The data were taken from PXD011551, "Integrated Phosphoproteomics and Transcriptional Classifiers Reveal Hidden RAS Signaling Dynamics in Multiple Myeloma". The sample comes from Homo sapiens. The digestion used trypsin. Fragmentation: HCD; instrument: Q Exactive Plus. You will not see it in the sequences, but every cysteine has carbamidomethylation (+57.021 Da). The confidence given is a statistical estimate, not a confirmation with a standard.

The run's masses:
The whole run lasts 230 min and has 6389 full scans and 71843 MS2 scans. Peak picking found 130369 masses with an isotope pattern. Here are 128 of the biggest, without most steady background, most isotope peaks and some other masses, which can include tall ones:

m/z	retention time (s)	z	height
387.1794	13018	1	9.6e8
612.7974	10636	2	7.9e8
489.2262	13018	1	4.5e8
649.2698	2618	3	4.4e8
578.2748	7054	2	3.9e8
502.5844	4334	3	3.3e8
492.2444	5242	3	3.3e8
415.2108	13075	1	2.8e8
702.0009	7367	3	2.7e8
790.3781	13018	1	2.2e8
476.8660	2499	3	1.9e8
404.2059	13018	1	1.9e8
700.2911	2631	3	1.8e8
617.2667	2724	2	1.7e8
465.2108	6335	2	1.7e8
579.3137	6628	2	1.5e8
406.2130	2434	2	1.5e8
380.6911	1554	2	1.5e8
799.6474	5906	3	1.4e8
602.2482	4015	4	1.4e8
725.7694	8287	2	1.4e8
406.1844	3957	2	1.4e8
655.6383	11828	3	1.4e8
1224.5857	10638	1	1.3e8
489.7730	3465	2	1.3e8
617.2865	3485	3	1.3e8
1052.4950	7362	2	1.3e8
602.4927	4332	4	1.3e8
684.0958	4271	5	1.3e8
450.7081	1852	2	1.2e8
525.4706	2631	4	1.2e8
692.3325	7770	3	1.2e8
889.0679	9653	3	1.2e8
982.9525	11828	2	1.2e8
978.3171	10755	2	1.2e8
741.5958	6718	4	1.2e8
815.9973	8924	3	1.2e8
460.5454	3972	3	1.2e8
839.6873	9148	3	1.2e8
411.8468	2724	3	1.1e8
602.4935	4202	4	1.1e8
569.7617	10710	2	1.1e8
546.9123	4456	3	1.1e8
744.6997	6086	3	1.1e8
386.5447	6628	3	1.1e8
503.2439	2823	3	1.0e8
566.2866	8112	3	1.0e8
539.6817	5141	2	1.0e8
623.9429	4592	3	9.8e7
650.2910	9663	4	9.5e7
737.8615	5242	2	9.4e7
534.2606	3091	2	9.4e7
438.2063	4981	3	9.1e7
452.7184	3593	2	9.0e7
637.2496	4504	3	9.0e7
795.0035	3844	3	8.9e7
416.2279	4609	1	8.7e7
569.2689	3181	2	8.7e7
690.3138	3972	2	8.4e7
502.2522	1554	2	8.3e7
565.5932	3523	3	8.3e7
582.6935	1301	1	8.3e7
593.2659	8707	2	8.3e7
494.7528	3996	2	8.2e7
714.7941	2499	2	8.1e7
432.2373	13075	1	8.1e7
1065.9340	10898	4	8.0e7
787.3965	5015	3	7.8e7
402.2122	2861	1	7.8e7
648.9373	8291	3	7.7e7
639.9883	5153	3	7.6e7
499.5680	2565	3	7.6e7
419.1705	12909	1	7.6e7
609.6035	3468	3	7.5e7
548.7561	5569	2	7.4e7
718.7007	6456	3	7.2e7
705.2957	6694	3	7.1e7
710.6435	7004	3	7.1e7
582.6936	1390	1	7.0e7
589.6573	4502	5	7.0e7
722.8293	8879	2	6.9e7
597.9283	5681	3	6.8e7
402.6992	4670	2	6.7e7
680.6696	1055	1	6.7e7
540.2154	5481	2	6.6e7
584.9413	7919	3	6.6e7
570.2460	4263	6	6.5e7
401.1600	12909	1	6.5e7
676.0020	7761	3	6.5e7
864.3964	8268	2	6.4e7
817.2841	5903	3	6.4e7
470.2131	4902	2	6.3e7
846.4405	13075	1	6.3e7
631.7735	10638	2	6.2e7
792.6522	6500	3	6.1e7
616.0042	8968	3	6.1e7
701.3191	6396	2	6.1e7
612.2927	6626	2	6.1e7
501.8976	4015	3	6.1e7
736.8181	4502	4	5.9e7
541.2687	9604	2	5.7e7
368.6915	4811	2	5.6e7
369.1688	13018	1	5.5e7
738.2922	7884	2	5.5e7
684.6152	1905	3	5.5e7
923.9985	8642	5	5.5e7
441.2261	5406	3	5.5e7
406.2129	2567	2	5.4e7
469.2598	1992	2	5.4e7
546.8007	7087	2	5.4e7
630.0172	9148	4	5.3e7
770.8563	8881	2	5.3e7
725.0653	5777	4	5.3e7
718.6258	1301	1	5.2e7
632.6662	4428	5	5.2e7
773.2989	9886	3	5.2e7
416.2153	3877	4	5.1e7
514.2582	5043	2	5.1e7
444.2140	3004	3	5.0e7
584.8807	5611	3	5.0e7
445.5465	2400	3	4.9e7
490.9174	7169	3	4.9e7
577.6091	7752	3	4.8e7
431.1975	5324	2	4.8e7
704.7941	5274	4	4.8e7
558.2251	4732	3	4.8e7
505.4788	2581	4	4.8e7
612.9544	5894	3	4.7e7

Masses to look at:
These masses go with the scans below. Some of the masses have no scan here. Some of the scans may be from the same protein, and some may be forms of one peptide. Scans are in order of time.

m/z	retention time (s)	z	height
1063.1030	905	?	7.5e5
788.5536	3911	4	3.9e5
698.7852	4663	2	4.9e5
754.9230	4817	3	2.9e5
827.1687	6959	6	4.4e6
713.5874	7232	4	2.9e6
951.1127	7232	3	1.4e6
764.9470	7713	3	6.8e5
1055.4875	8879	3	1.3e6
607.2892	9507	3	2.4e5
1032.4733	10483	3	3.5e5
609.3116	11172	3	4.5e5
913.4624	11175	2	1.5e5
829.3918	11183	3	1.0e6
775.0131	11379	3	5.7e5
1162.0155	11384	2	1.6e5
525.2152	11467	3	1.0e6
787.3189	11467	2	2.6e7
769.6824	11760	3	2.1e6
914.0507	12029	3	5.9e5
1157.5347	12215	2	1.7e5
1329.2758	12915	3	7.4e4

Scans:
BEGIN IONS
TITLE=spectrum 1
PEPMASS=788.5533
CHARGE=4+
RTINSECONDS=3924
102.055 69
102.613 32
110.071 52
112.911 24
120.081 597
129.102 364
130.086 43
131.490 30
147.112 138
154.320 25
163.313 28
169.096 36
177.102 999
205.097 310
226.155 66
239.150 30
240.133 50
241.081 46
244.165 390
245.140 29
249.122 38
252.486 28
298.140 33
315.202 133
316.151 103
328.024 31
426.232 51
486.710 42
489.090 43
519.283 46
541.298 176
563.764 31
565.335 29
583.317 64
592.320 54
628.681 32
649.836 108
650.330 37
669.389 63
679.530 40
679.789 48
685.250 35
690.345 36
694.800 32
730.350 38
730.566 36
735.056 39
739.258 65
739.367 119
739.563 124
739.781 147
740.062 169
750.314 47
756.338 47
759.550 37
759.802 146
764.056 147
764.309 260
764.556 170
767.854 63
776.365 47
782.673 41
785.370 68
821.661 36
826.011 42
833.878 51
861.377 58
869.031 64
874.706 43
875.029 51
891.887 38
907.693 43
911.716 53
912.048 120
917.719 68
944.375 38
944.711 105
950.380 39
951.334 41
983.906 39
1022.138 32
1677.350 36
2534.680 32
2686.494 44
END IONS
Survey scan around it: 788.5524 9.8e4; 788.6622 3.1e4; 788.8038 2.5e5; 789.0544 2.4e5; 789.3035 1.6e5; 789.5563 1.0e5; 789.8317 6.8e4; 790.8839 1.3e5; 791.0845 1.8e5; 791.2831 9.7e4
Top candidate: GFEEEHKDS[+79.9663]DDDS[+79.9663]SDDEQEKKPEAPK (45%); GFEEEHKDS[+79.9663]DDDSS[+79.9663]DDEQEKKPEAPK (40%)
The site of the modification is ambiguous.
From: Splicing factor 3B subunit 2 (SF3B2, Q13435)
Peak labels, taking the likeliest candidate: {"147.112": "y1 +K", "244.165": "y2 +P", "315.202": "y3 +A", "541.298": "y5 +PE", "669.389": "y6 +K", "592.320": "y10^2", "649.836": "y11^2 +D", "891.887": "y15^2", "205.097": "b2 +GF", "486.710": "b8^2", "129.102": "y1-H2O", "130.086": "y1-NH3", "226.155": "y2-H2O", "426.232": "y4-H2O", "519.283": "y9-NH3^2", "583.317": "y10-H2O^2", "785.370": "y14-H3PO4^2", "177.102": "a2", "764.056": "precursor-H3PO4^4", "169.096": "int AP", "298.140": "int PEA", "102.055": "immonium E", "110.071": "immonium H", "120.081": "immonium F", "764.309": "precursor-H3PO4^4 isotope", "764.556": "precursor-H3PO4^4 2nd isotope"}

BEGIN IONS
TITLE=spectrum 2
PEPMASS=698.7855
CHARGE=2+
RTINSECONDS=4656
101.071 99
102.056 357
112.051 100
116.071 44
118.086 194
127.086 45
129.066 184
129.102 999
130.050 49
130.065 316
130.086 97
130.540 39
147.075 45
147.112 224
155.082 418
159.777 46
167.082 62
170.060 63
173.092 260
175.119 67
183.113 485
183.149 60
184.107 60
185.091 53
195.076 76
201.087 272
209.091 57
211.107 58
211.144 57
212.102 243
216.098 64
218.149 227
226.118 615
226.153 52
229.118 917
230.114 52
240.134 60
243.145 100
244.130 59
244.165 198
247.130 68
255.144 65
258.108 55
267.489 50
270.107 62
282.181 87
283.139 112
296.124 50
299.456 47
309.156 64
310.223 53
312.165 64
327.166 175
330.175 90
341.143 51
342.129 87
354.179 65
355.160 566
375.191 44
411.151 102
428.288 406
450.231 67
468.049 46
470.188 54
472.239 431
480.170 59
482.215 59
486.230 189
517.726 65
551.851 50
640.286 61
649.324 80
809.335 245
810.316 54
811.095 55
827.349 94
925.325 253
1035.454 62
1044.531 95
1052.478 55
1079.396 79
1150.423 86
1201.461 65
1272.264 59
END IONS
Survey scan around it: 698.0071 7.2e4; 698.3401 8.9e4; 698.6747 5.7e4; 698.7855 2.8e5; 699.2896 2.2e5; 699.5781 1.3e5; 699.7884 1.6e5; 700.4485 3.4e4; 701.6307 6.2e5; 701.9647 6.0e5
Top candidate: NKSSS[+79.9663]PEDPGAEV (70%); NKSS[+79.9663]SPEDPGAEV (25%)
The site of the modification is ambiguous.
From: U5 small nuclear ribonucleoprotein TSSC4 (TSSC4, Q9Y5U2)
Peak labels, taking the likeliest candidate: {"118.086": "y1 +V", "247.130": "y2 +E", "375.191": "y4 +GA", "472.239": "y5 +P", "243.145": "b2 +NK", "330.175": "b3 +S", "810.316": "b7", "925.325": "b8 +D", "1079.396": "b10 +PG", "1150.423": "b11 +A", "229.118": "y2-H2O", "226.118": "b2-NH3", "312.165": "b3-H2O", "486.230": "b5-H3PO4", "827.349": "b8-H3PO4", "1052.478": "b11-H3PO4", "258.108": "int GAE", "270.107": "int DPG", "341.143": "int DPGA", "342.129": "int PED", "355.160": "int PGAE", "102.056": "immonium E"}

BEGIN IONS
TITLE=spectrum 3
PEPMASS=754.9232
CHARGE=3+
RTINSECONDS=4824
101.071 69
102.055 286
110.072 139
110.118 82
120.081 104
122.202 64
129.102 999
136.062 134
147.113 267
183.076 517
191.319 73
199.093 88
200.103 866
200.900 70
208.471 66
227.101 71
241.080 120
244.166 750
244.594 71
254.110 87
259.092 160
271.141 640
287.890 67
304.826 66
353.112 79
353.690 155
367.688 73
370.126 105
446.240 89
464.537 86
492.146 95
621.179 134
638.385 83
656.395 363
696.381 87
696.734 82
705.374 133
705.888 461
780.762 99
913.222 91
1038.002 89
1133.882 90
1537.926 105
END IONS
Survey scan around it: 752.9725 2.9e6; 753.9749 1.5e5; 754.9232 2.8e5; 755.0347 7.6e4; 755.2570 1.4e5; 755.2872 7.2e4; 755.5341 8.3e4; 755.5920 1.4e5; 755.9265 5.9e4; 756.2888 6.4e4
Top candidate: not identified

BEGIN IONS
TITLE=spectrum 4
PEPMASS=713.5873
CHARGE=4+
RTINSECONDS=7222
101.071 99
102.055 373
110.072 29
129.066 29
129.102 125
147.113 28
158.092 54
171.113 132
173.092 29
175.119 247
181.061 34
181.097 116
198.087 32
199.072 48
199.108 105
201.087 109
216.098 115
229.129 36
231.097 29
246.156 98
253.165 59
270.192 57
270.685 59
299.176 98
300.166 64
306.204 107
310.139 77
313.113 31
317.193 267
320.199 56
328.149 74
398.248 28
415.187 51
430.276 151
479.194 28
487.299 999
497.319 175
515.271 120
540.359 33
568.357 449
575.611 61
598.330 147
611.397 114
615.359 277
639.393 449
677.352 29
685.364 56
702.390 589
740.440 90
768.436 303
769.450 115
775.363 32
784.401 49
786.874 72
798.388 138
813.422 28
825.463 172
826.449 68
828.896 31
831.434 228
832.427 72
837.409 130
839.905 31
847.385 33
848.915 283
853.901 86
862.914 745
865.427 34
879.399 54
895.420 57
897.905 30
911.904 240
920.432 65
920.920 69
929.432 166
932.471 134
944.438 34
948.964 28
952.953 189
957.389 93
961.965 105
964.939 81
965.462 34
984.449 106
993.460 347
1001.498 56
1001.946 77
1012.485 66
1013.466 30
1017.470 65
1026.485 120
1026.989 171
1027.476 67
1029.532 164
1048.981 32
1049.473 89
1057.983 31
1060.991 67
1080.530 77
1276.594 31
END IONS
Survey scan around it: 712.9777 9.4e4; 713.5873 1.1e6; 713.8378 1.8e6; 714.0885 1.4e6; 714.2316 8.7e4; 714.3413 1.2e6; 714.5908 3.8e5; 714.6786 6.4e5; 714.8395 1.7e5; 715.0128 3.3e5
Top candidate: LRGAVAAEGAS[+79.9663]DTEREEPTESQGLAAR (98%)
From: PHD and RING finger domain-containing protein 1 (PHRF1, Q9P1Y6)
Peak labels: {"175.119": "y1 +R", "246.156": "y2 +A", "317.193": "y3 +A", "430.276": "y4 +L", "487.299": "y5 +G", "615.359": "y6 +Q", "702.390": "y7 +S", "831.434": "y8 +E", "932.471": "y9 +T", "1029.532": "y10 +P", "515.271": "y10^2", "837.409": "y15^2", "270.192": "b2 +LR", "398.248": "b4 +GA", "497.319": "b5 +V", "568.357": "b6 +A", "639.393": "b7 +A", "320.199": "b7^2", "768.436": "b8 +E", "825.463": "b9 +G", "847.385": "b16^2", "911.904": "b17^2 +E", "158.092": "y1-NH3", "229.129": "y2-NH3", "300.166": "y3-NH3", "598.330": "y6-NH3", "685.364": "y7-NH3", "813.422": "y8-H2O", "828.896": "y15-NH3^2", "929.432": "y17-H3PO4^2", "964.939": "y18-H3PO4^2", "993.460": "y19-H3PO4^2", "1057.983": "y20-H3PO4^2", "253.165": "b2-NH3", "1080.530": "b12-H3PO4", "798.388": "b16-H3PO4^2", "862.914": "b17-H3PO4^2", "961.965": "b19-H3PO4^2", "1001.946": "b19-H2O^2", "1026.485": "b20-H3PO4^2", "540.359": "a6", "611.397": "a7", "740.440": "a8", "129.066": "int GA", "171.113": "int AV", "173.092": "int AE-CO", "181.097": "int PT-H2O", "198.087": "int SQ-H2O", "199.108": "int PT", "201.087": "int AE", "216.098": "int SQ", "231.097": "int TE", "310.139": "int EPT-H2O", "328.149": "int EPT", "101.071": "immonium Q", "102.055": "immonium E", "1026.989": "b20-H3PO4^2 isotope"}

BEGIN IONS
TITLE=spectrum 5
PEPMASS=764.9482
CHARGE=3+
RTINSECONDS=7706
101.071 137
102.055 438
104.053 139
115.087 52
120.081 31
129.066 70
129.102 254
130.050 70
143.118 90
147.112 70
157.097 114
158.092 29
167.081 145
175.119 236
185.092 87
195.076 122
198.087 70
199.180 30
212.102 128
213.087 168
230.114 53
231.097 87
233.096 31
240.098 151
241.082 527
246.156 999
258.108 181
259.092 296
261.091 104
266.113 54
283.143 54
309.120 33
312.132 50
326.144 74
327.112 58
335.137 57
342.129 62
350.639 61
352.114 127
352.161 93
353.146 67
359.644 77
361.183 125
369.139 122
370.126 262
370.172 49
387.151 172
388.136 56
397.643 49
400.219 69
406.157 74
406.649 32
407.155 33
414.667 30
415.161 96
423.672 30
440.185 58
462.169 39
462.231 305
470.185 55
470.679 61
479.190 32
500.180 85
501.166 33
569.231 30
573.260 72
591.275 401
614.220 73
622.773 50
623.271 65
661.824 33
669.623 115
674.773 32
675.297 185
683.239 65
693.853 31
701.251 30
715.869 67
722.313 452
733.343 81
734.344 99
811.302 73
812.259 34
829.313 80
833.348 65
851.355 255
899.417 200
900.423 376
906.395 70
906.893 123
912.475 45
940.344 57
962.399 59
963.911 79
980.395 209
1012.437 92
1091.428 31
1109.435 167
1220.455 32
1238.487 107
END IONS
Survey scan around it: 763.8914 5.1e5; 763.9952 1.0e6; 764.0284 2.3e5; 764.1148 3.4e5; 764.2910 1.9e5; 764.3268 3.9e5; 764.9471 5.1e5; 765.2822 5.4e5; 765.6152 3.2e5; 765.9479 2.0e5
Top candidate: QEEMNS[+79.9663]QQEEEEMETDAR (99%)
From: Splicing factor 3B subunit 2 (SF3B2, Q13435)
Peak labels: {"175.119": "y1 +R", "246.156": "y2 +A", "361.183": "y3 +D", "462.231": "y4 +T", "591.275": "y5 +E", "722.313": "y6 +M", "851.355": "y7 +E", "980.395": "y8 +E", "1109.435": "y9 +E", "1238.487": "y10 +E", "258.108": "b2 +QE", "387.151": "b3 +E", "158.092": "y1-NH3", "573.260": "y5-H2O", "353.146": "y6-NH3^2", "833.348": "y7-H2O", "1091.428": "y9-H2O", "674.773": "y11-H2O^2", "240.098": "b2-H2O", "241.082": "b2-NH3", "369.139": "b3-H2O", "370.126": "b3-NH3", "500.180": "b4-H2O", "501.166": "b4-NH3", "614.220": "b5-H2O", "701.251": "b6-H3PO4", "829.313": "b7-H3PO4", "101.071": "a1", "230.114": "a2", "213.087": "int ET-H2O", "231.097": "int ET", "233.096": "int EM-CO", "259.092": "int EE", "261.091": "int EM", "388.136": "int EEE", "102.055": "immonium E", "104.053": "immonium M"}

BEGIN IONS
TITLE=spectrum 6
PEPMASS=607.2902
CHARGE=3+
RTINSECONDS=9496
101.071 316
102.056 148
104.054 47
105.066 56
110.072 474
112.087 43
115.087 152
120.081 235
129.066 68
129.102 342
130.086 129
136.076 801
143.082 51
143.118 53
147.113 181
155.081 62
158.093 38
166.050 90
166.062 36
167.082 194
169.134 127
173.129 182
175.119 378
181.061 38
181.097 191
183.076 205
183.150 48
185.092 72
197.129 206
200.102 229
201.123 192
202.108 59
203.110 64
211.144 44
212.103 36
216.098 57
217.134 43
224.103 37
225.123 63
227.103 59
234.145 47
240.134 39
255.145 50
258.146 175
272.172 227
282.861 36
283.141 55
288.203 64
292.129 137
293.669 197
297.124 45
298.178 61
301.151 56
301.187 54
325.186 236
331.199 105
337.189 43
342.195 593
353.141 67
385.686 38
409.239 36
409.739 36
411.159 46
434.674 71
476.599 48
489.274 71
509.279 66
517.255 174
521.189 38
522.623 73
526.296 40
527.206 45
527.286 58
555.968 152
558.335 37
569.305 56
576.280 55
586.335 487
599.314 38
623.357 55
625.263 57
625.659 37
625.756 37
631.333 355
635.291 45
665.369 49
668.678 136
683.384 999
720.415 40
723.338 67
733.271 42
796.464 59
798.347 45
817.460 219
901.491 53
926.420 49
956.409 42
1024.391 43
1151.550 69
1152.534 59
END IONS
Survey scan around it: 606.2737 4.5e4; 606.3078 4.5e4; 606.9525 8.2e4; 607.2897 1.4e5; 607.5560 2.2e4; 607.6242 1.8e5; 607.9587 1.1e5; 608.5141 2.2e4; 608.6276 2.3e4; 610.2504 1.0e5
Top candidate: SPHS[+79.9663]PFYQLPPSVQR (65%); S[+79.9663]PHSPFYQLPPSVQR (35%)
The site of the modification is ambiguous.
From: Histone-lysine N-methyltransferase, H3 lysine-79 specific (DOT1L, Q8TEK3)
Peak labels, taking the likeliest candidate: {"175.119": "y1 +R", "489.274": "y4 +SVQ", "586.335": "y5 +P", "293.669": "y5^2", "683.384": "y6 +P", "342.195": "y6^2", "796.464": "y7 +L", "185.092": "b2 +SP", "733.271": "b6", "1024.391": "b8 +YQ", "158.093": "y1-NH3", "569.305": "y5-NH3", "665.369": "y6-H2O", "167.082": "b2-H2O", "635.291": "b6-H3PO4", "926.420": "b8-H3PO4", "101.071": "immonium Q", "110.072": "immonium H", "112.087": "immonium R-NH3", "120.081": "immonium F", "136.076": "immonium Y"}

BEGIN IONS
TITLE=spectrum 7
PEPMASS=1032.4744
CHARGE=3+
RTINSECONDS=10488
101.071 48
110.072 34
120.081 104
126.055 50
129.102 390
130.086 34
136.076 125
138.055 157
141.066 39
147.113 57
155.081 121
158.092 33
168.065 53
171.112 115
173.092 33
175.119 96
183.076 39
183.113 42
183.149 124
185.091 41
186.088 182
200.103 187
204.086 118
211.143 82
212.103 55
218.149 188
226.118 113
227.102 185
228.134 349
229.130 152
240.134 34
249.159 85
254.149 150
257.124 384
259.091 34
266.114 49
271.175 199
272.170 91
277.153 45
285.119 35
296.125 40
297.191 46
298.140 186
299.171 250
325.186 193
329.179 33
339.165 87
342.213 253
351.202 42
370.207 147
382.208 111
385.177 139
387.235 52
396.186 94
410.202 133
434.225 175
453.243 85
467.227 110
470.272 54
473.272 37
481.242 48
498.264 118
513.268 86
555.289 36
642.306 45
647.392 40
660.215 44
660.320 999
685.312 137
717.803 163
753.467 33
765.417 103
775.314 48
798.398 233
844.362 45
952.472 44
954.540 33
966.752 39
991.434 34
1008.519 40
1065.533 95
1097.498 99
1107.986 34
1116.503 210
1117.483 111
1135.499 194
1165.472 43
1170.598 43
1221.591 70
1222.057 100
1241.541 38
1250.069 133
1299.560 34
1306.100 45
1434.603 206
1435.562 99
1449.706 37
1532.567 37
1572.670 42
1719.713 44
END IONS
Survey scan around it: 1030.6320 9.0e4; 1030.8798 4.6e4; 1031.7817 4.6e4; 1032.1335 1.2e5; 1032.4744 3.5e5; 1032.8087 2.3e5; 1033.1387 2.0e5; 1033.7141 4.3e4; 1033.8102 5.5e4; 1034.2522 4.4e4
Top candidate: LGGAAQGPLPEASKGDLPSDSGFS[+79.9663]DPESEAK with an M+1 precursor (90%); LGGAAQGPLPEASKGDLPSDS[+79.9663]GFSDPESEAK with an M+1 precursor (5%)
The site of the modification is ambiguous.
From: Histone-lysine N-methyltransferase, H3 lysine-79 specific (DOT1L, Q8TEK3)
Peak labels, taking the likeliest candidate: {"147.113": "y1 +K", "218.149": "y2 +A", "434.225": "y4 +SE", "660.320": "y6 +PE", "1532.567": "y14", "1165.472": "y22^2", "171.112": "b2 +LG", "228.134": "b3 +G", "299.171": "b4 +A", "370.207": "b5 +A", "498.264": "b6 +Q", "555.289": "b7 +G", "765.417": "b9 +PL", "1449.706": "b16", "129.102": "y1-H2O", "130.086": "y1-NH3", "329.179": "y3-H2O", "642.306": "y6-H2O", "844.362": "y8-H3PO4", "991.434": "y9-H3PO4", "1135.499": "y11-H3PO4", "1434.603": "y14-H3PO4", "717.803": "y14-H3PO4^2", "1719.713": "y17-H3PO4", "1116.503": "y22-H3PO4^2", "1250.069": "y25-H3PO4^2", "481.242": "b6-NH3", "271.175": "a4", "342.213": "a5", "470.272": "a6", "186.088": "int GGA", "200.103": "int GAA", "257.124": "int AQG", "298.140": "int PEA", "513.268": "int PEASK", "101.071": "immonium Q", "120.081": "immonium F"}

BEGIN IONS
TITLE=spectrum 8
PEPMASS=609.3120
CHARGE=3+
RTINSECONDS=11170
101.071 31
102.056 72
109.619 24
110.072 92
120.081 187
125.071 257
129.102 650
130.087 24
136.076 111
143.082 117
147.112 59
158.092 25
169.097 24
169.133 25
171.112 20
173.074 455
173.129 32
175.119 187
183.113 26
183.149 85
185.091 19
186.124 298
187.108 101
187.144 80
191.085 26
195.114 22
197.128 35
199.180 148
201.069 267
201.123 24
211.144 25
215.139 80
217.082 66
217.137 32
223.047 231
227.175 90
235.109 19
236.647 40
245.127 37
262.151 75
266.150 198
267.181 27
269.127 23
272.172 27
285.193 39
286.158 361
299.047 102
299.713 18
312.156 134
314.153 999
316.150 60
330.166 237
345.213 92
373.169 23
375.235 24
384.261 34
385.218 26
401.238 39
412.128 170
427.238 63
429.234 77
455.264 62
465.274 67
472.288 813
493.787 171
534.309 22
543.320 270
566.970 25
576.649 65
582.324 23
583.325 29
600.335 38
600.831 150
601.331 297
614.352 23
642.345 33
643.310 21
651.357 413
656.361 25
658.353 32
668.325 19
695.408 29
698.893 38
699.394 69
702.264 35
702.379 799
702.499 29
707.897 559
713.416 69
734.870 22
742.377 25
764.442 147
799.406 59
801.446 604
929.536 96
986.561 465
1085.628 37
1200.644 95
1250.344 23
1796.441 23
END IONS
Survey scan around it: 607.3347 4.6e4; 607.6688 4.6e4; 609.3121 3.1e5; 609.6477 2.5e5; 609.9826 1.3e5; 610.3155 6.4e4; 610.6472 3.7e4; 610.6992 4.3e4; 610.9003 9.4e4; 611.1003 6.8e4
Top candidate: S[+79.9663]MILTDVGKVTEPISR (99%)
From: Rho GTPase-activating protein 15 (ARHGAP15, Q53QZ3)
Peak labels: {"175.119": "y1 +R", "262.151": "y2 +S", "375.235": "y3 +I", "472.288": "y4 +P", "236.647": "y4^2", "601.331": "y5 +E", "702.379": "y6 +T", "801.446": "y7 +V", "929.536": "y8 +K", "465.274": "y8^2", "986.561": "y9 +G", "493.787": "y9^2", "1085.628": "y10 +V", "543.320": "y10^2", "600.831": "y11^2 +D", "651.357": "y12^2 +T", "707.897": "y13^2 +L", "764.442": "y14^2 +I", "299.047": "b2 +S[+79.9663]M", "412.128": "b3 +I", "158.092": "y1-NH3", "245.127": "y2-NH3", "455.264": "y4-NH3", "583.325": "y5-H2O", "534.309": "y10-H2O^2", "642.345": "y12-H2O^2", "698.893": "y13-H2O^2", "201.069": "b2-H3PO4", "314.153": "b3-H3PO4", "427.238": "b4-H3PO4", "643.310": "b6-H3PO4", "742.377": "b7-H3PO4", "799.406": "b8-H3PO4", "576.649": "precursor-H3PO4^3", "173.129": "int VT-CO", "183.113": "int VT-H2O", "183.149": "int PI-CO", "186.124": "int GK", "187.144": "int LT-CO", "197.128": "int LT-H2O", "199.180": "int IL-CO", "201.123": "int VT", "211.144": "int PI", "215.139": "int LT", "217.082": "int TD", "227.175": "int IL", "285.193": "int VGK", "312.156": "int LTD-H2O", "316.150": "int TDV", "330.166": "int LTD", "373.169": "int TDVG", "384.261": "int VGKV", "429.234": "int LTDV", "102.056": "immonium E"}

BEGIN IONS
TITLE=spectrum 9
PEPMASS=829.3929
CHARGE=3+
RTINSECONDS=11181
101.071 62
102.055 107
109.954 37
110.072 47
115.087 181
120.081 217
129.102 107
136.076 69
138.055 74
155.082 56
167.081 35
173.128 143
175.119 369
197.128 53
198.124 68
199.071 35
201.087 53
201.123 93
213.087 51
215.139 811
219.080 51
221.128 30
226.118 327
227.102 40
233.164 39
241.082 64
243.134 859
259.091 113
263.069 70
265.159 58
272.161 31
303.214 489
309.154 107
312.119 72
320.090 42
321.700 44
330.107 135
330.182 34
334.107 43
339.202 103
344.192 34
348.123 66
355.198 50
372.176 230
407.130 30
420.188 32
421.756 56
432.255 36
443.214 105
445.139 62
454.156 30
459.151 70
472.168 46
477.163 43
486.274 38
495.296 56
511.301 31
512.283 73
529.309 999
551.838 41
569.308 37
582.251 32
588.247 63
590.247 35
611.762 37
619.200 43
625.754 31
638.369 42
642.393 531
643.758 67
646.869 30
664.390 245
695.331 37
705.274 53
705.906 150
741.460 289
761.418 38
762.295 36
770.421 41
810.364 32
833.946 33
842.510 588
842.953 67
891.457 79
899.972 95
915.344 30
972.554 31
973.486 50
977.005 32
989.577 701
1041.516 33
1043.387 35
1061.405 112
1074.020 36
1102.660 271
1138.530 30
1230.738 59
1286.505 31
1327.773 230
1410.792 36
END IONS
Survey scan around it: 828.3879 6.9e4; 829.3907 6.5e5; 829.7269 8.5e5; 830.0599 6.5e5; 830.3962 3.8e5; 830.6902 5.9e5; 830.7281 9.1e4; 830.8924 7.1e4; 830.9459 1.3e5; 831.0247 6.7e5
Top candidate: IEEAM[+15.9949]DGSET[+79.9663]PQLFTVLPEKR (99%)
From: Splicing factor 3B subunit 2 (SF3B2, Q13435)
Peak labels: {"175.119": "y1 +R", "303.214": "y2 +K", "432.255": "y3 +E", "529.309": "y4 +P", "265.159": "y4^2", "642.393": "y5 +L", "321.700": "y5^2", "741.460": "y6 +V", "842.510": "y7 +T", "421.756": "y7^2", "989.577": "y8 +F", "495.296": "y8^2", "1102.660": "y9 +L", "551.838": "y9^2", "1327.773": "y11 +PQ", "664.390": "y11^2", "243.134": "b2 +IE", "372.176": "b3 +E", "443.214": "b4 +A", "590.247": "b5 +M[+15.9949]", "705.274": "b6 +D", "762.295": "b7 +G", "511.301": "y4-H2O", "512.283": "y4-NH3", "972.554": "y8-NH3", "705.906": "y12-H3PO4^2", "899.972": "y16-H3PO4^2", "973.486": "y17-H3PO4^2", "1061.405": "b10-H3PO4", "215.139": "a2", "173.128": "int TV-CO", "198.124": "int PQ-CO", "201.087": "int EA", "201.123": "int TV", "219.080": "int AM[+15.9949]", "226.118": "int PQ", "227.102": "int PE", "241.082": "int EE-H2O", "259.091": "int EE", "263.069": "int M[+15.9949]D", "320.090": "int M[+15.9949]DG", "334.107": "int AM[+15.9949]D", "339.202": "int PQL", "348.123": "int EAM[+15.9949]", "355.198": "int PEK", "407.130": "int T[+79.9663]PQ", "477.163": "int EEAM[+15.9949]", "486.274": "int PQLF", "101.071": "immonium Q", "102.055": "immonium E", "120.081": "immonium F"}

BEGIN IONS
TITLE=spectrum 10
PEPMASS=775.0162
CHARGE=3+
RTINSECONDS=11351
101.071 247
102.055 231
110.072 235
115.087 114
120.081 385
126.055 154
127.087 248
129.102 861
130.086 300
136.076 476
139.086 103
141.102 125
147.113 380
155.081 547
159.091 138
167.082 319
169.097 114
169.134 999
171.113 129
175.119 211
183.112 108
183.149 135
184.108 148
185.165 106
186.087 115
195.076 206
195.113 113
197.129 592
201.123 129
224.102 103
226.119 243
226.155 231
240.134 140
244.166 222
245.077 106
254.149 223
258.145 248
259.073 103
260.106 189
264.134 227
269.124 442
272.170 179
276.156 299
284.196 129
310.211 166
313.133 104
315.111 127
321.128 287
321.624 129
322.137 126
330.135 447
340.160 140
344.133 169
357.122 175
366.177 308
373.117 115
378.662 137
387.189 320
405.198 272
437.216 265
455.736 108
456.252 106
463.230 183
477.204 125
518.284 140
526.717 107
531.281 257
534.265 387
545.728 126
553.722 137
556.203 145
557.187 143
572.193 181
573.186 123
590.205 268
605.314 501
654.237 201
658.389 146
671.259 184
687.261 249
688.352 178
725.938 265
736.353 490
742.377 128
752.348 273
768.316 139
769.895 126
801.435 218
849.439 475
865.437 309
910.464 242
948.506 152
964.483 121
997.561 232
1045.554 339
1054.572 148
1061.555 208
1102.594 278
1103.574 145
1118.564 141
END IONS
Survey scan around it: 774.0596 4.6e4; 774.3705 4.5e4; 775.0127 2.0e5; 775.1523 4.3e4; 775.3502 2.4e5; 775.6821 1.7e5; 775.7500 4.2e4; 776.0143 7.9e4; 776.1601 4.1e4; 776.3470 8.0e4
Top candidate: QM[+15.9949]NMS[+79.9663]PPPGNAGPVIMSIEEK (65%); QMNM[+15.9949]S[+79.9663]PPPGNAGPVIMSIEEK (25%)
The site of the modification is ambiguous.
From: Polyadenylate-binding protein 2 (PABPN1, Q86U42) (or a close relative)
Peak labels, taking the likeliest candidate: {"147.113": "y1 +K", "276.156": "y2 +E", "405.198": "y3 +E", "518.284": "y4 +I", "605.314": "y5 +S", "736.353": "y6 +M", "849.439": "y7 +I", "948.506": "y8 +V", "1045.554": "y9 +P", "769.895": "y15^2", "129.102": "y1-H2O", "130.086": "y1-NH3", "258.145": "y2-H2O", "387.189": "y3-H2O", "259.073": "b2-NH3", "373.117": "b3-NH3", "590.205": "b5-H3PO4", "687.261": "b6-H3PO4", "101.071": "a1", "226.119": "int AGP", "254.149": "int GPV", "269.124": "int PGN", "310.211": "int PVI", "340.160": "int PGNA", "366.177": "int PPGN", "437.216": "int PPGNA", "463.230": "int PPPGN", "534.265": "int PPPGNA", "102.055": "immonium E"}

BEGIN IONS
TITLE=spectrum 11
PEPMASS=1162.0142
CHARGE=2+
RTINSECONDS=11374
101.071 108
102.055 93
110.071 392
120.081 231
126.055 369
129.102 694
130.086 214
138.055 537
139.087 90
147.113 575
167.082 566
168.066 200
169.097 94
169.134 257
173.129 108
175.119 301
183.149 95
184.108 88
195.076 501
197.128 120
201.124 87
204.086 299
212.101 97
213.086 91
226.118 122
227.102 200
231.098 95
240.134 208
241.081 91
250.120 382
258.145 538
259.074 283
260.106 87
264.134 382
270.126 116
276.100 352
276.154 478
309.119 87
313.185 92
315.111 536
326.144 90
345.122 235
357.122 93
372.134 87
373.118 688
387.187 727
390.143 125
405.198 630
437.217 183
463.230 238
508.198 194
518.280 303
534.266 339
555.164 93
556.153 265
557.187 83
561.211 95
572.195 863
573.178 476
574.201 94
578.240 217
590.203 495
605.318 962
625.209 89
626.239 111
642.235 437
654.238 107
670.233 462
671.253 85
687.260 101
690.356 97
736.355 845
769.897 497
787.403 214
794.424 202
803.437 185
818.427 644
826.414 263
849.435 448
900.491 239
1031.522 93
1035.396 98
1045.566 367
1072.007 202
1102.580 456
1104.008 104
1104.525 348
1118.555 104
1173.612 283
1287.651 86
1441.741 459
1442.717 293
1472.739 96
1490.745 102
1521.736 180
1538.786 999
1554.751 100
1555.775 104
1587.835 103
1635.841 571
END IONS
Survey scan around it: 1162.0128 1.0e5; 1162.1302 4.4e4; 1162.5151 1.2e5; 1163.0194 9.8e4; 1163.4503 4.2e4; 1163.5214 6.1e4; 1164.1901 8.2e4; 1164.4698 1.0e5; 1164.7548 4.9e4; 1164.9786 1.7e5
Top candidate: QM[+15.9949]NMS[+79.9663]PPPGNAGPVIMSIEEK (99%)
From: Polyadenylate-binding protein 2 (PABPN1, Q86U42) (or a close relative)
Peak labels: {"147.113": "y1 +K", "276.154": "y2 +E", "405.198": "y3 +E", "518.280": "y4 +I", "605.318": "y5 +S", "736.355": "y6 +M", "849.435": "y7 +I", "1045.566": "y9 +PV", "1102.580": "y10 +G", "1173.612": "y11 +A", "1287.651": "y12 +N", "1441.741": "y14 +PG", "1538.786": "y15 +P", "769.897": "y15^2", "1635.841": "y16 +P", "818.427": "y16^2", "276.100": "b2 +QM[+15.9949]", "390.143": "b3 +N", "129.102": "y1-H2O", "130.086": "y1-NH3", "258.145": "y2-H2O", "387.187": "y3-H2O", "212.101": "b2-CH4SO", "259.074": "b2-NH3", "326.144": "b3-CH4SO", "372.134": "b3-H2O", "373.118": "b3-NH3", "590.203": "b5-H3PO4", "687.260": "b6-H3PO4", "101.071": "a1", "169.134": "int PV-CO", "173.129": "int SI-CO", "197.128": "int PV", "201.124": "int SI", "226.118": "int AGP", "437.217": "int PPGNA", "463.230": "int PPPGN", "534.266": "int PPPGNA", "102.055": "immonium E"}

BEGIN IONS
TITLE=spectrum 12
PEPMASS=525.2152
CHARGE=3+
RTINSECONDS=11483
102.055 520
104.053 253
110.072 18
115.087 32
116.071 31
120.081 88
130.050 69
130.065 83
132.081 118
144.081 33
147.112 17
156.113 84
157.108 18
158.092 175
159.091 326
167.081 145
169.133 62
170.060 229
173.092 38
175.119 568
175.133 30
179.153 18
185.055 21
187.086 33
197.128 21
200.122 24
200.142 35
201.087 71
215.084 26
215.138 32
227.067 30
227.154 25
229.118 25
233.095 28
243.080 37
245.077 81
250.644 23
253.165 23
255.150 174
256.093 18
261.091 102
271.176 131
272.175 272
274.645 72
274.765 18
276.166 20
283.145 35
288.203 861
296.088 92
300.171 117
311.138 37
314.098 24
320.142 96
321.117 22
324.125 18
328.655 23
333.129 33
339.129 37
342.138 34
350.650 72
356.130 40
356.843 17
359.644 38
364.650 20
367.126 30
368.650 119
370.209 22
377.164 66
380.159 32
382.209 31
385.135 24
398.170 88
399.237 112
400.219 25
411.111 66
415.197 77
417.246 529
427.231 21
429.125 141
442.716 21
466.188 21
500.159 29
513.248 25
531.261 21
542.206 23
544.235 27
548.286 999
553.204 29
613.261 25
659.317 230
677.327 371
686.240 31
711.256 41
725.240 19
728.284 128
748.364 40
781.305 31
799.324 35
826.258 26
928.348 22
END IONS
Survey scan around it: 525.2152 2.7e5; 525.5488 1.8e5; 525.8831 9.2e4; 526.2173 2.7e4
Top candidate: WLDES[+79.9663]DAEMELR (99%)
From: Very-long-chain (3R)-3-hydroxyacyl-CoA dehydratase 3 (HACD3, Q9P035)
Peak labels: {"175.119": "y1 +R", "288.203": "y2 +L", "417.246": "y3 +E", "548.286": "y4 +M", "274.645": "y4^2", "677.327": "y5 +E", "748.364": "y6 +A", "300.171": "b2 +WL", "415.197": "b3 +D", "544.235": "b4 +E", "826.258": "b6 +S[+79.9663]D", "157.108": "y1-H2O", "158.092": "y1-NH3", "271.176": "y2-NH3", "399.237": "y3-H2O", "400.219": "y3-NH3", "200.122": "y3-H2O^2", "531.261": "y4-NH3", "659.317": "y5-H2O", "613.261": "b5-H3PO4", "728.284": "b6-H3PO4", "799.324": "b7-H3PO4", "272.175": "a2", "173.092": "int AE-CO", "201.087": "int AE", "227.067": "int DE-H2O", "229.118": "int LD", "233.095": "int EM-CO", "243.080": "int EM-H2O", "245.077": "int DE", "261.091": "int EM", "102.055": "immonium E", "104.053": "immonium M", "159.091": "immonium W"}

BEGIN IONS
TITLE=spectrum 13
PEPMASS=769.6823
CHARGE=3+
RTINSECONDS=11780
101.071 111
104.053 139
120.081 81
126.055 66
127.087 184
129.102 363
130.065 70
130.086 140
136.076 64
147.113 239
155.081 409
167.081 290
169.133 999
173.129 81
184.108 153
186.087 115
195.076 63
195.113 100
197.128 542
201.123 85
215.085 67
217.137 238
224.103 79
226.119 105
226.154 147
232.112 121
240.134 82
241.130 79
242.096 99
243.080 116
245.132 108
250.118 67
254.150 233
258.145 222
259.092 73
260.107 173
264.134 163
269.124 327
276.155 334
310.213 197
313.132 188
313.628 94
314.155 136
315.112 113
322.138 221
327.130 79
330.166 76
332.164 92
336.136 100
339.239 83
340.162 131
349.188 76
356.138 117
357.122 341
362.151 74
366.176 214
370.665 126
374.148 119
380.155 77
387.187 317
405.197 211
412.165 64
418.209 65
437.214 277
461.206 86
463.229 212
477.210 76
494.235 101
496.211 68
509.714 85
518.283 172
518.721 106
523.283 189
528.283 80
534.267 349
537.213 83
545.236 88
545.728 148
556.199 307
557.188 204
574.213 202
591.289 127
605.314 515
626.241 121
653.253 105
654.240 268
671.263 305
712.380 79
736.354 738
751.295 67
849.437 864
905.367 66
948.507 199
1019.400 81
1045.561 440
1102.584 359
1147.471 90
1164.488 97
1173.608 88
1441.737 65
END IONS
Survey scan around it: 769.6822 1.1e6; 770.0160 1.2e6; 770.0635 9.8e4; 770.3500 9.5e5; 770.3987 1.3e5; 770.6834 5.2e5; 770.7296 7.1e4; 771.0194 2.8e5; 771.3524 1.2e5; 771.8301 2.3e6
Relative to scan 11, this peptide measures about 15.99 Da lighter. Shared peaks include scan 11's y4, y5, y6, y7, y9, y10, y11 and y14. Shifted by that mass: scan 11's b2 to 260.107, b3 to 374.148.
Top candidate: QMNMS[+79.9663]PPPGNAGPVIMSIEEK (99%)
From: Polyadenylate-binding protein 2 (PABPN1, Q86U42) (or a close relative)
Peak labels: {"147.113": "y1 +K", "276.155": "y2 +E", "405.197": "y3 +E", "518.283": "y4 +I", "605.314": "y5 +S", "736.354": "y6 +M", "849.437": "y7 +I", "948.507": "y8 +V", "1045.561": "y9 +P", "523.283": "y9^2", "1102.584": "y10 +G", "1173.608": "y11 +A", "1441.737": "y14 +PGN", "260.107": "b2 +QM", "374.148": "b3 +N", "129.102": "y1-H2O", "130.086": "y1-NH3", "258.145": "y2-H2O", "387.187": "y3-H2O", "242.096": "b2-H2O", "243.080": "b2-NH3", "356.138": "b3-H2O", "357.122": "b3-NH3", "574.213": "b5-H3PO4", "671.263": "b6-H3PO4", "1164.488": "b12-H3PO4", "101.071": "a1", "232.112": "a2", "226.119": "int AGP", "254.150": "int GPV", "269.124": "int PGN", "310.213": "int PVI", "314.155": "int IMS-H2O", "330.166": "int SIE", "332.164": "int IMS", "340.162": "int PGNA", "349.188": "int PPPG", "366.176": "int PPGN", "437.214": "int PPGNA", "461.206": "int MSIE", "463.229": "int PPPGN", "494.235": "int PPGNAG", "528.283": "int PVIMS", "534.267": "int PPPGNA", "104.053": "immonium M"}

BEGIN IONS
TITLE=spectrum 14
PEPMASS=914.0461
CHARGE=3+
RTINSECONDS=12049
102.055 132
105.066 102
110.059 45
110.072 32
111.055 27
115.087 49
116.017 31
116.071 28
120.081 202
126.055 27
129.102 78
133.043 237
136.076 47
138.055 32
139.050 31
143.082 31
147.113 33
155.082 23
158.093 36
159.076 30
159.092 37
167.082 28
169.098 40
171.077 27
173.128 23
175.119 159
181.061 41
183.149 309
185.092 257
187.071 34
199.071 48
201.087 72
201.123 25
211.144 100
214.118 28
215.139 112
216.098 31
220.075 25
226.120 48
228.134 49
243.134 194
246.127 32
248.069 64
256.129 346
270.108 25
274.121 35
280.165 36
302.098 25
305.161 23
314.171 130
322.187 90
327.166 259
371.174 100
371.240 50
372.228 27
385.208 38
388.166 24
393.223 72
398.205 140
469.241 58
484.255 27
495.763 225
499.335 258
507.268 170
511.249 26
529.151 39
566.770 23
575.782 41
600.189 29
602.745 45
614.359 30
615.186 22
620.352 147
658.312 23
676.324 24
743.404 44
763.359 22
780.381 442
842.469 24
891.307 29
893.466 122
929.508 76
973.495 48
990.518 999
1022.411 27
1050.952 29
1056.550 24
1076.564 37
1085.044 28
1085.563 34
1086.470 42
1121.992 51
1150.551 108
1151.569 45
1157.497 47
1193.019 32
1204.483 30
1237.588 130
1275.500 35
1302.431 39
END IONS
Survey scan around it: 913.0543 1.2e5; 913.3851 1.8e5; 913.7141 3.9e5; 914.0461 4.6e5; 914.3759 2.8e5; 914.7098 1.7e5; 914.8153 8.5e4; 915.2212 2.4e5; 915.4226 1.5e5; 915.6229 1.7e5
Top candidate: LEAAGSFNS[+79.9663]DDDAESCPICLNAFR with an M+1 precursor (75%); LEAAGS[+79.9663]FNSDDDAESCPICLNAFR with an M+1 precursor (25%)
The site of the modification is ambiguous.
From: PHD and RING finger domain-containing protein 1 (PHRF1, Q9P1Y6)
Peak labels, taking the likeliest candidate: {"175.119": "y1 +R", "322.187": "y2 +F", "393.223": "y3 +A", "507.268": "y4 +N", "620.352": "y5 +L", "780.381": "y6 +C", "893.466": "y7 +I", "990.518": "y8 +P", "495.763": "y8^2", "1150.551": "y9 +C", "575.782": "y9^2", "1237.588": "y10 +S", "243.134": "b2 +LE", "314.171": "b3 +A", "385.208": "b4 +A", "676.324": "b7 +GSF", "158.093": "y1-NH3", "305.161": "y2-NH3", "763.359": "y6-NH3", "973.495": "y8-NH3", "511.249": "b6-H2O", "1204.483": "b12-H3PO4", "215.139": "a2", "115.087": "int AA-CO", "143.082": "int AA", "159.076": "int DA-CO", "183.149": "int PI-CO", "187.071": "int DA", "201.087": "int EA", "211.144": "int PI", "216.098": "int AGS", "220.075": "int SC-CO", "228.134": "int LN", "246.127": "int IC-CO", "248.069": "int SC", "274.121": "int IC", "302.098": "int DDA", "371.174": "int CPI", "388.166": "int CLN", "102.055": "immonium E", "120.081": "immonium F", "133.043": "immonium C(cam)"}

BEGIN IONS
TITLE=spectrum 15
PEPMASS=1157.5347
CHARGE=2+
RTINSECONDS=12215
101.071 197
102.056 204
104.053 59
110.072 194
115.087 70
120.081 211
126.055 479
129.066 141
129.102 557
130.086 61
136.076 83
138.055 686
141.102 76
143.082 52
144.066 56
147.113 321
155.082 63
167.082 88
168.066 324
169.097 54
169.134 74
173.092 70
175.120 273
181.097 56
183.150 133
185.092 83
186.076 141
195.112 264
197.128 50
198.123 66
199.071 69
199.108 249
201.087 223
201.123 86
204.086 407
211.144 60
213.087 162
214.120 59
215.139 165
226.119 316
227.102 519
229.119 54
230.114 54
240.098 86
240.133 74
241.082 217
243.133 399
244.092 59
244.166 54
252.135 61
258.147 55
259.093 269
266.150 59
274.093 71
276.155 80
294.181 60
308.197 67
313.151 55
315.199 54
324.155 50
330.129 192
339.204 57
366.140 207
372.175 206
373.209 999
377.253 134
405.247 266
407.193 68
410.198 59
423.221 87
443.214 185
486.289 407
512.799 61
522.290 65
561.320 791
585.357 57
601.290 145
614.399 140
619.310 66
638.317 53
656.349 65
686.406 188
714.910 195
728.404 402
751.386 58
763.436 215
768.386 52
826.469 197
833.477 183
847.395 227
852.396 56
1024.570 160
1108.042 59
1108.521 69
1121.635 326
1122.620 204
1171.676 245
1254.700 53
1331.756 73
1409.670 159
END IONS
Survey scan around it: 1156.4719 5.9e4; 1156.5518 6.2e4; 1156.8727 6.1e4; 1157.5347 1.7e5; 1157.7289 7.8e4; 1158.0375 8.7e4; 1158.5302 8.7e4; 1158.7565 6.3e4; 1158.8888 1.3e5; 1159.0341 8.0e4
Against scan 9, the neutral mass is about 172.10 Da lighter. The peaks in common include that scan's b2, b3 and b4.
Top candidate: IEEAMDGSET[+79.9663]PQLFTVLPEK (90%); IEEAMDGS[+79.9663]ETPQLFTVLPEK (5%)
The site of the modification is ambiguous.
From: Splicing factor 3B subunit 2 (SF3B2, Q13435)
Peak labels, taking the likeliest candidate: {"147.113": "y1 +K", "276.155": "y2 +E", "373.209": "y3 +P", "486.289": "y4 +L", "585.357": "y5 +V", "686.406": "y6 +T", "833.477": "y7 +F", "1171.676": "y10 +PQL", "243.133": "b2 +IE", "372.175": "b3 +E", "443.214": "b4 +A", "129.102": "y1-H2O", "130.086": "y1-NH3", "258.147": "y2-H2O", "1254.700": "y11-H3PO4", "215.139": "a2", "330.129": "int EEA", "339.204": "int PQL", "101.071": "immonium Q", "102.056": "immonium E", "104.053": "immonium M", "120.081": "immonium F"}

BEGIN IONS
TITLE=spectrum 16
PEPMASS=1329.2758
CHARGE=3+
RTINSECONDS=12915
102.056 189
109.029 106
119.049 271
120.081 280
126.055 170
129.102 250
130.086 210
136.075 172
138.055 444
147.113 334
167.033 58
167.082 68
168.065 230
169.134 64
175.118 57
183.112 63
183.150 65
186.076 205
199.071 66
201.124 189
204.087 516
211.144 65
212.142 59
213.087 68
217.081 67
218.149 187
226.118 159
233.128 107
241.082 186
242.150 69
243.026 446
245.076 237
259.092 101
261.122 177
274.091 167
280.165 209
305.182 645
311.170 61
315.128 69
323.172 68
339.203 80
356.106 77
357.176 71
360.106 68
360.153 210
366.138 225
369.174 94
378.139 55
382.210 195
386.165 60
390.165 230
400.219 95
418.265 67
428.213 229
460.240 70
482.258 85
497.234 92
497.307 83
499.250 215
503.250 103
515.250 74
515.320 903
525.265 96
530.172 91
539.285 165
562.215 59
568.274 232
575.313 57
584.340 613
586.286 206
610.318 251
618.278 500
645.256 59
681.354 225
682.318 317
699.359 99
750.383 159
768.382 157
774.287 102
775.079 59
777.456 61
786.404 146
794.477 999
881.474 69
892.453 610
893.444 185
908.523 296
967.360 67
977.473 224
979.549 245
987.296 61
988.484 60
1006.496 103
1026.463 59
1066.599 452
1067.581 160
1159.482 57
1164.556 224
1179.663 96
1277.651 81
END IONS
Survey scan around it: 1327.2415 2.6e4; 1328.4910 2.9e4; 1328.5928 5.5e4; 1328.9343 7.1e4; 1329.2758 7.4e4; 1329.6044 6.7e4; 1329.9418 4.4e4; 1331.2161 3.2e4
Top candidate: ADIGAASLSLFGDPYELDPFDSS[+79.9663]EELSANPLS[+79.9663]PLSAK with an M+2 precursor (50%); ADIGAASLSLFGDPYELDPFDS[+79.9663]SEELSANPLS[+79.9663]PLSAK with an M+2 precursor (40%); ADIGAASLSLFGDPY[+79.9663]ELDPFDSSEELSANPLS[+79.9663]PLSAK with an M+2 precursor (5%)
The site of the modification is ambiguous.
From: PHD and RING finger domain-containing protein 1 (PHRF1, Q9P1Y6)
Peak labels, taking the likeliest candidate: {"147.113": "y1 +K", "218.149": "y2 +A", "305.182": "y3 +S", "418.265": "y4 +L", "515.320": "y5 +P", "682.318": "y6 +S[+79.9663]", "892.453": "y8 +PL", "1006.496": "y9 +N", "1164.556": "y11 +SA", "1277.651": "y12 +L", "357.176": "b4", "428.213": "b5 +A", "499.250": "b6 +A", "586.286": "b7 +S", "699.359": "b8 +L", "786.404": "b9 +S", "129.102": "y1-H2O", "130.086": "y1-NH3", "201.124": "y2-NH3", "497.307": "y5-H2O", "584.340": "y6-H3PO4", "794.477": "y8-H3PO4", "908.523": "y9-H3PO4", "988.484": "y9-H2O", "979.549": "y10-H3PO4", "1066.599": "y11-H3PO4", "1179.663": "y12-H3PO4", "568.274": "b7-H2O", "681.354": "b8-H2O", "881.474": "b10-H2O", "400.219": "a5", "183.150": "int PL-CO", "211.144": "int PL", "213.087": "int DP", "233.128": "int PY-CO", "241.082": "int EE-H2O", "242.150": "int IGA", "259.092": "int EE", "261.122": "int PY", "360.153": "int DPF", "378.139": "int PLS[+79.9663]", "390.165": "int PYE", "503.250": "int PYEL", "618.278": "int PYELD", "102.056": "immonium E", "120.081": "immonium F", "136.075": "immonium Y"}

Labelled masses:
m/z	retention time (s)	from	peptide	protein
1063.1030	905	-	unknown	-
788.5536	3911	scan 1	GFEEEHKDS[+79.9663]DDDS[+79.9663]SDDEQEKKPEAPK (site uncertain)	SF3B2
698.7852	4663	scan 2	NKSSS[+79.9663]PEDPGAEV (site uncertain)	TSSC4
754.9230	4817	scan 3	unknown	-
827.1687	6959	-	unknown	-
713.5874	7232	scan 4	LRGAVAAEGAS[+79.9663]DTEREEPTESQGLAAR	PHRF1
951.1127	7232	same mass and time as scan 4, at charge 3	LRGAVAAEGAS[+79.9663]DTEREEPTESQGLAAR	PHRF1
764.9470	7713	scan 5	QEEMNS[+79.9663]QQEEEEMETDAR	SF3B2
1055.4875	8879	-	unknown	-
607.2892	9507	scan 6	SPHS[+79.9663]PFYQLPPSVQR (site uncertain)	DOT1L
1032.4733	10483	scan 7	LGGAAQGPLPEASKGDLPSDSGFS[+79.9663]DPESEAK with an M+1 precursor (site uncertain)	DOT1L
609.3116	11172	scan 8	S[+79.9663]MILTDVGKVTEPISR	ARHGAP15
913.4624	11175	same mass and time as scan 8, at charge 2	S[+79.9663]MILTDVGKVTEPISR	ARHGAP15
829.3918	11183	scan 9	IEEAM[+15.9949]DGSET[+79.9663]PQLFTVLPEKR	SF3B2
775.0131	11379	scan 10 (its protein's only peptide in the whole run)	QM[+15.9949]NMS[+79.9663]PPPGNAGPVIMSIEEK (site uncertain)	PABPN1 (or a close relative) (rests on one peptide)
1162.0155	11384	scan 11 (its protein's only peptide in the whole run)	QM[+15.9949]NMS[+79.9663]PPPGNAGPVIMSIEEK	PABPN1 (or a close relative) (rests on one peptide)
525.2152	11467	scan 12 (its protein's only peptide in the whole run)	WLDES[+79.9663]DAEMELR	HACD3 (rests on one peptide)
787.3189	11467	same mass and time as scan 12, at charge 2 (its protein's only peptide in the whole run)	WLDES[+79.9663]DAEMELR	HACD3 (rests on one peptide)
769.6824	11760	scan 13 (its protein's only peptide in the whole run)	QMNMS[+79.9663]PPPGNAGPVIMSIEEK	PABPN1 (or a close relative) (rests on one peptide)
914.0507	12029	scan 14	LEAAGSFNS[+79.9663]DDDAESCPICLNAFR with an M+1 precursor (site uncertain)	PHRF1
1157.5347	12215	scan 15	IEEAMDGSET[+79.9663]PQLFTVLPEK (site uncertain)	SF3B2
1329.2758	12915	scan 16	ADIGAASLSLFGDPYELDPFDSS[+79.9663]EELSANPLS[+79.9663]PLSAK with an M+2 precursor (site uncertain)	PHRF1

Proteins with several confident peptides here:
- Scans 1, 5, 9 and 15: 4 peptides of Splicing factor 3B subunit 2 (SF3B2, Q13435). These scans cover residues 284-301, 423-448 and 771-791 of its 895 residues.
- Scans 4, 14 and 16: 3 peptides of PHD and RING finger domain-containing protein 1 (PHRF1, Q9P1Y6). These scans cover residues 93-116, 424-460 and 905-931 of its 1649 residues.
- Scans 6 and 7: 2 peptides of Histone-lysine N-methyltransferase, H3 lysine-79 specific (DOT1L, Q8TEK3). These scans cover residues 455-469 and 1012-1042 of its 1537 residues.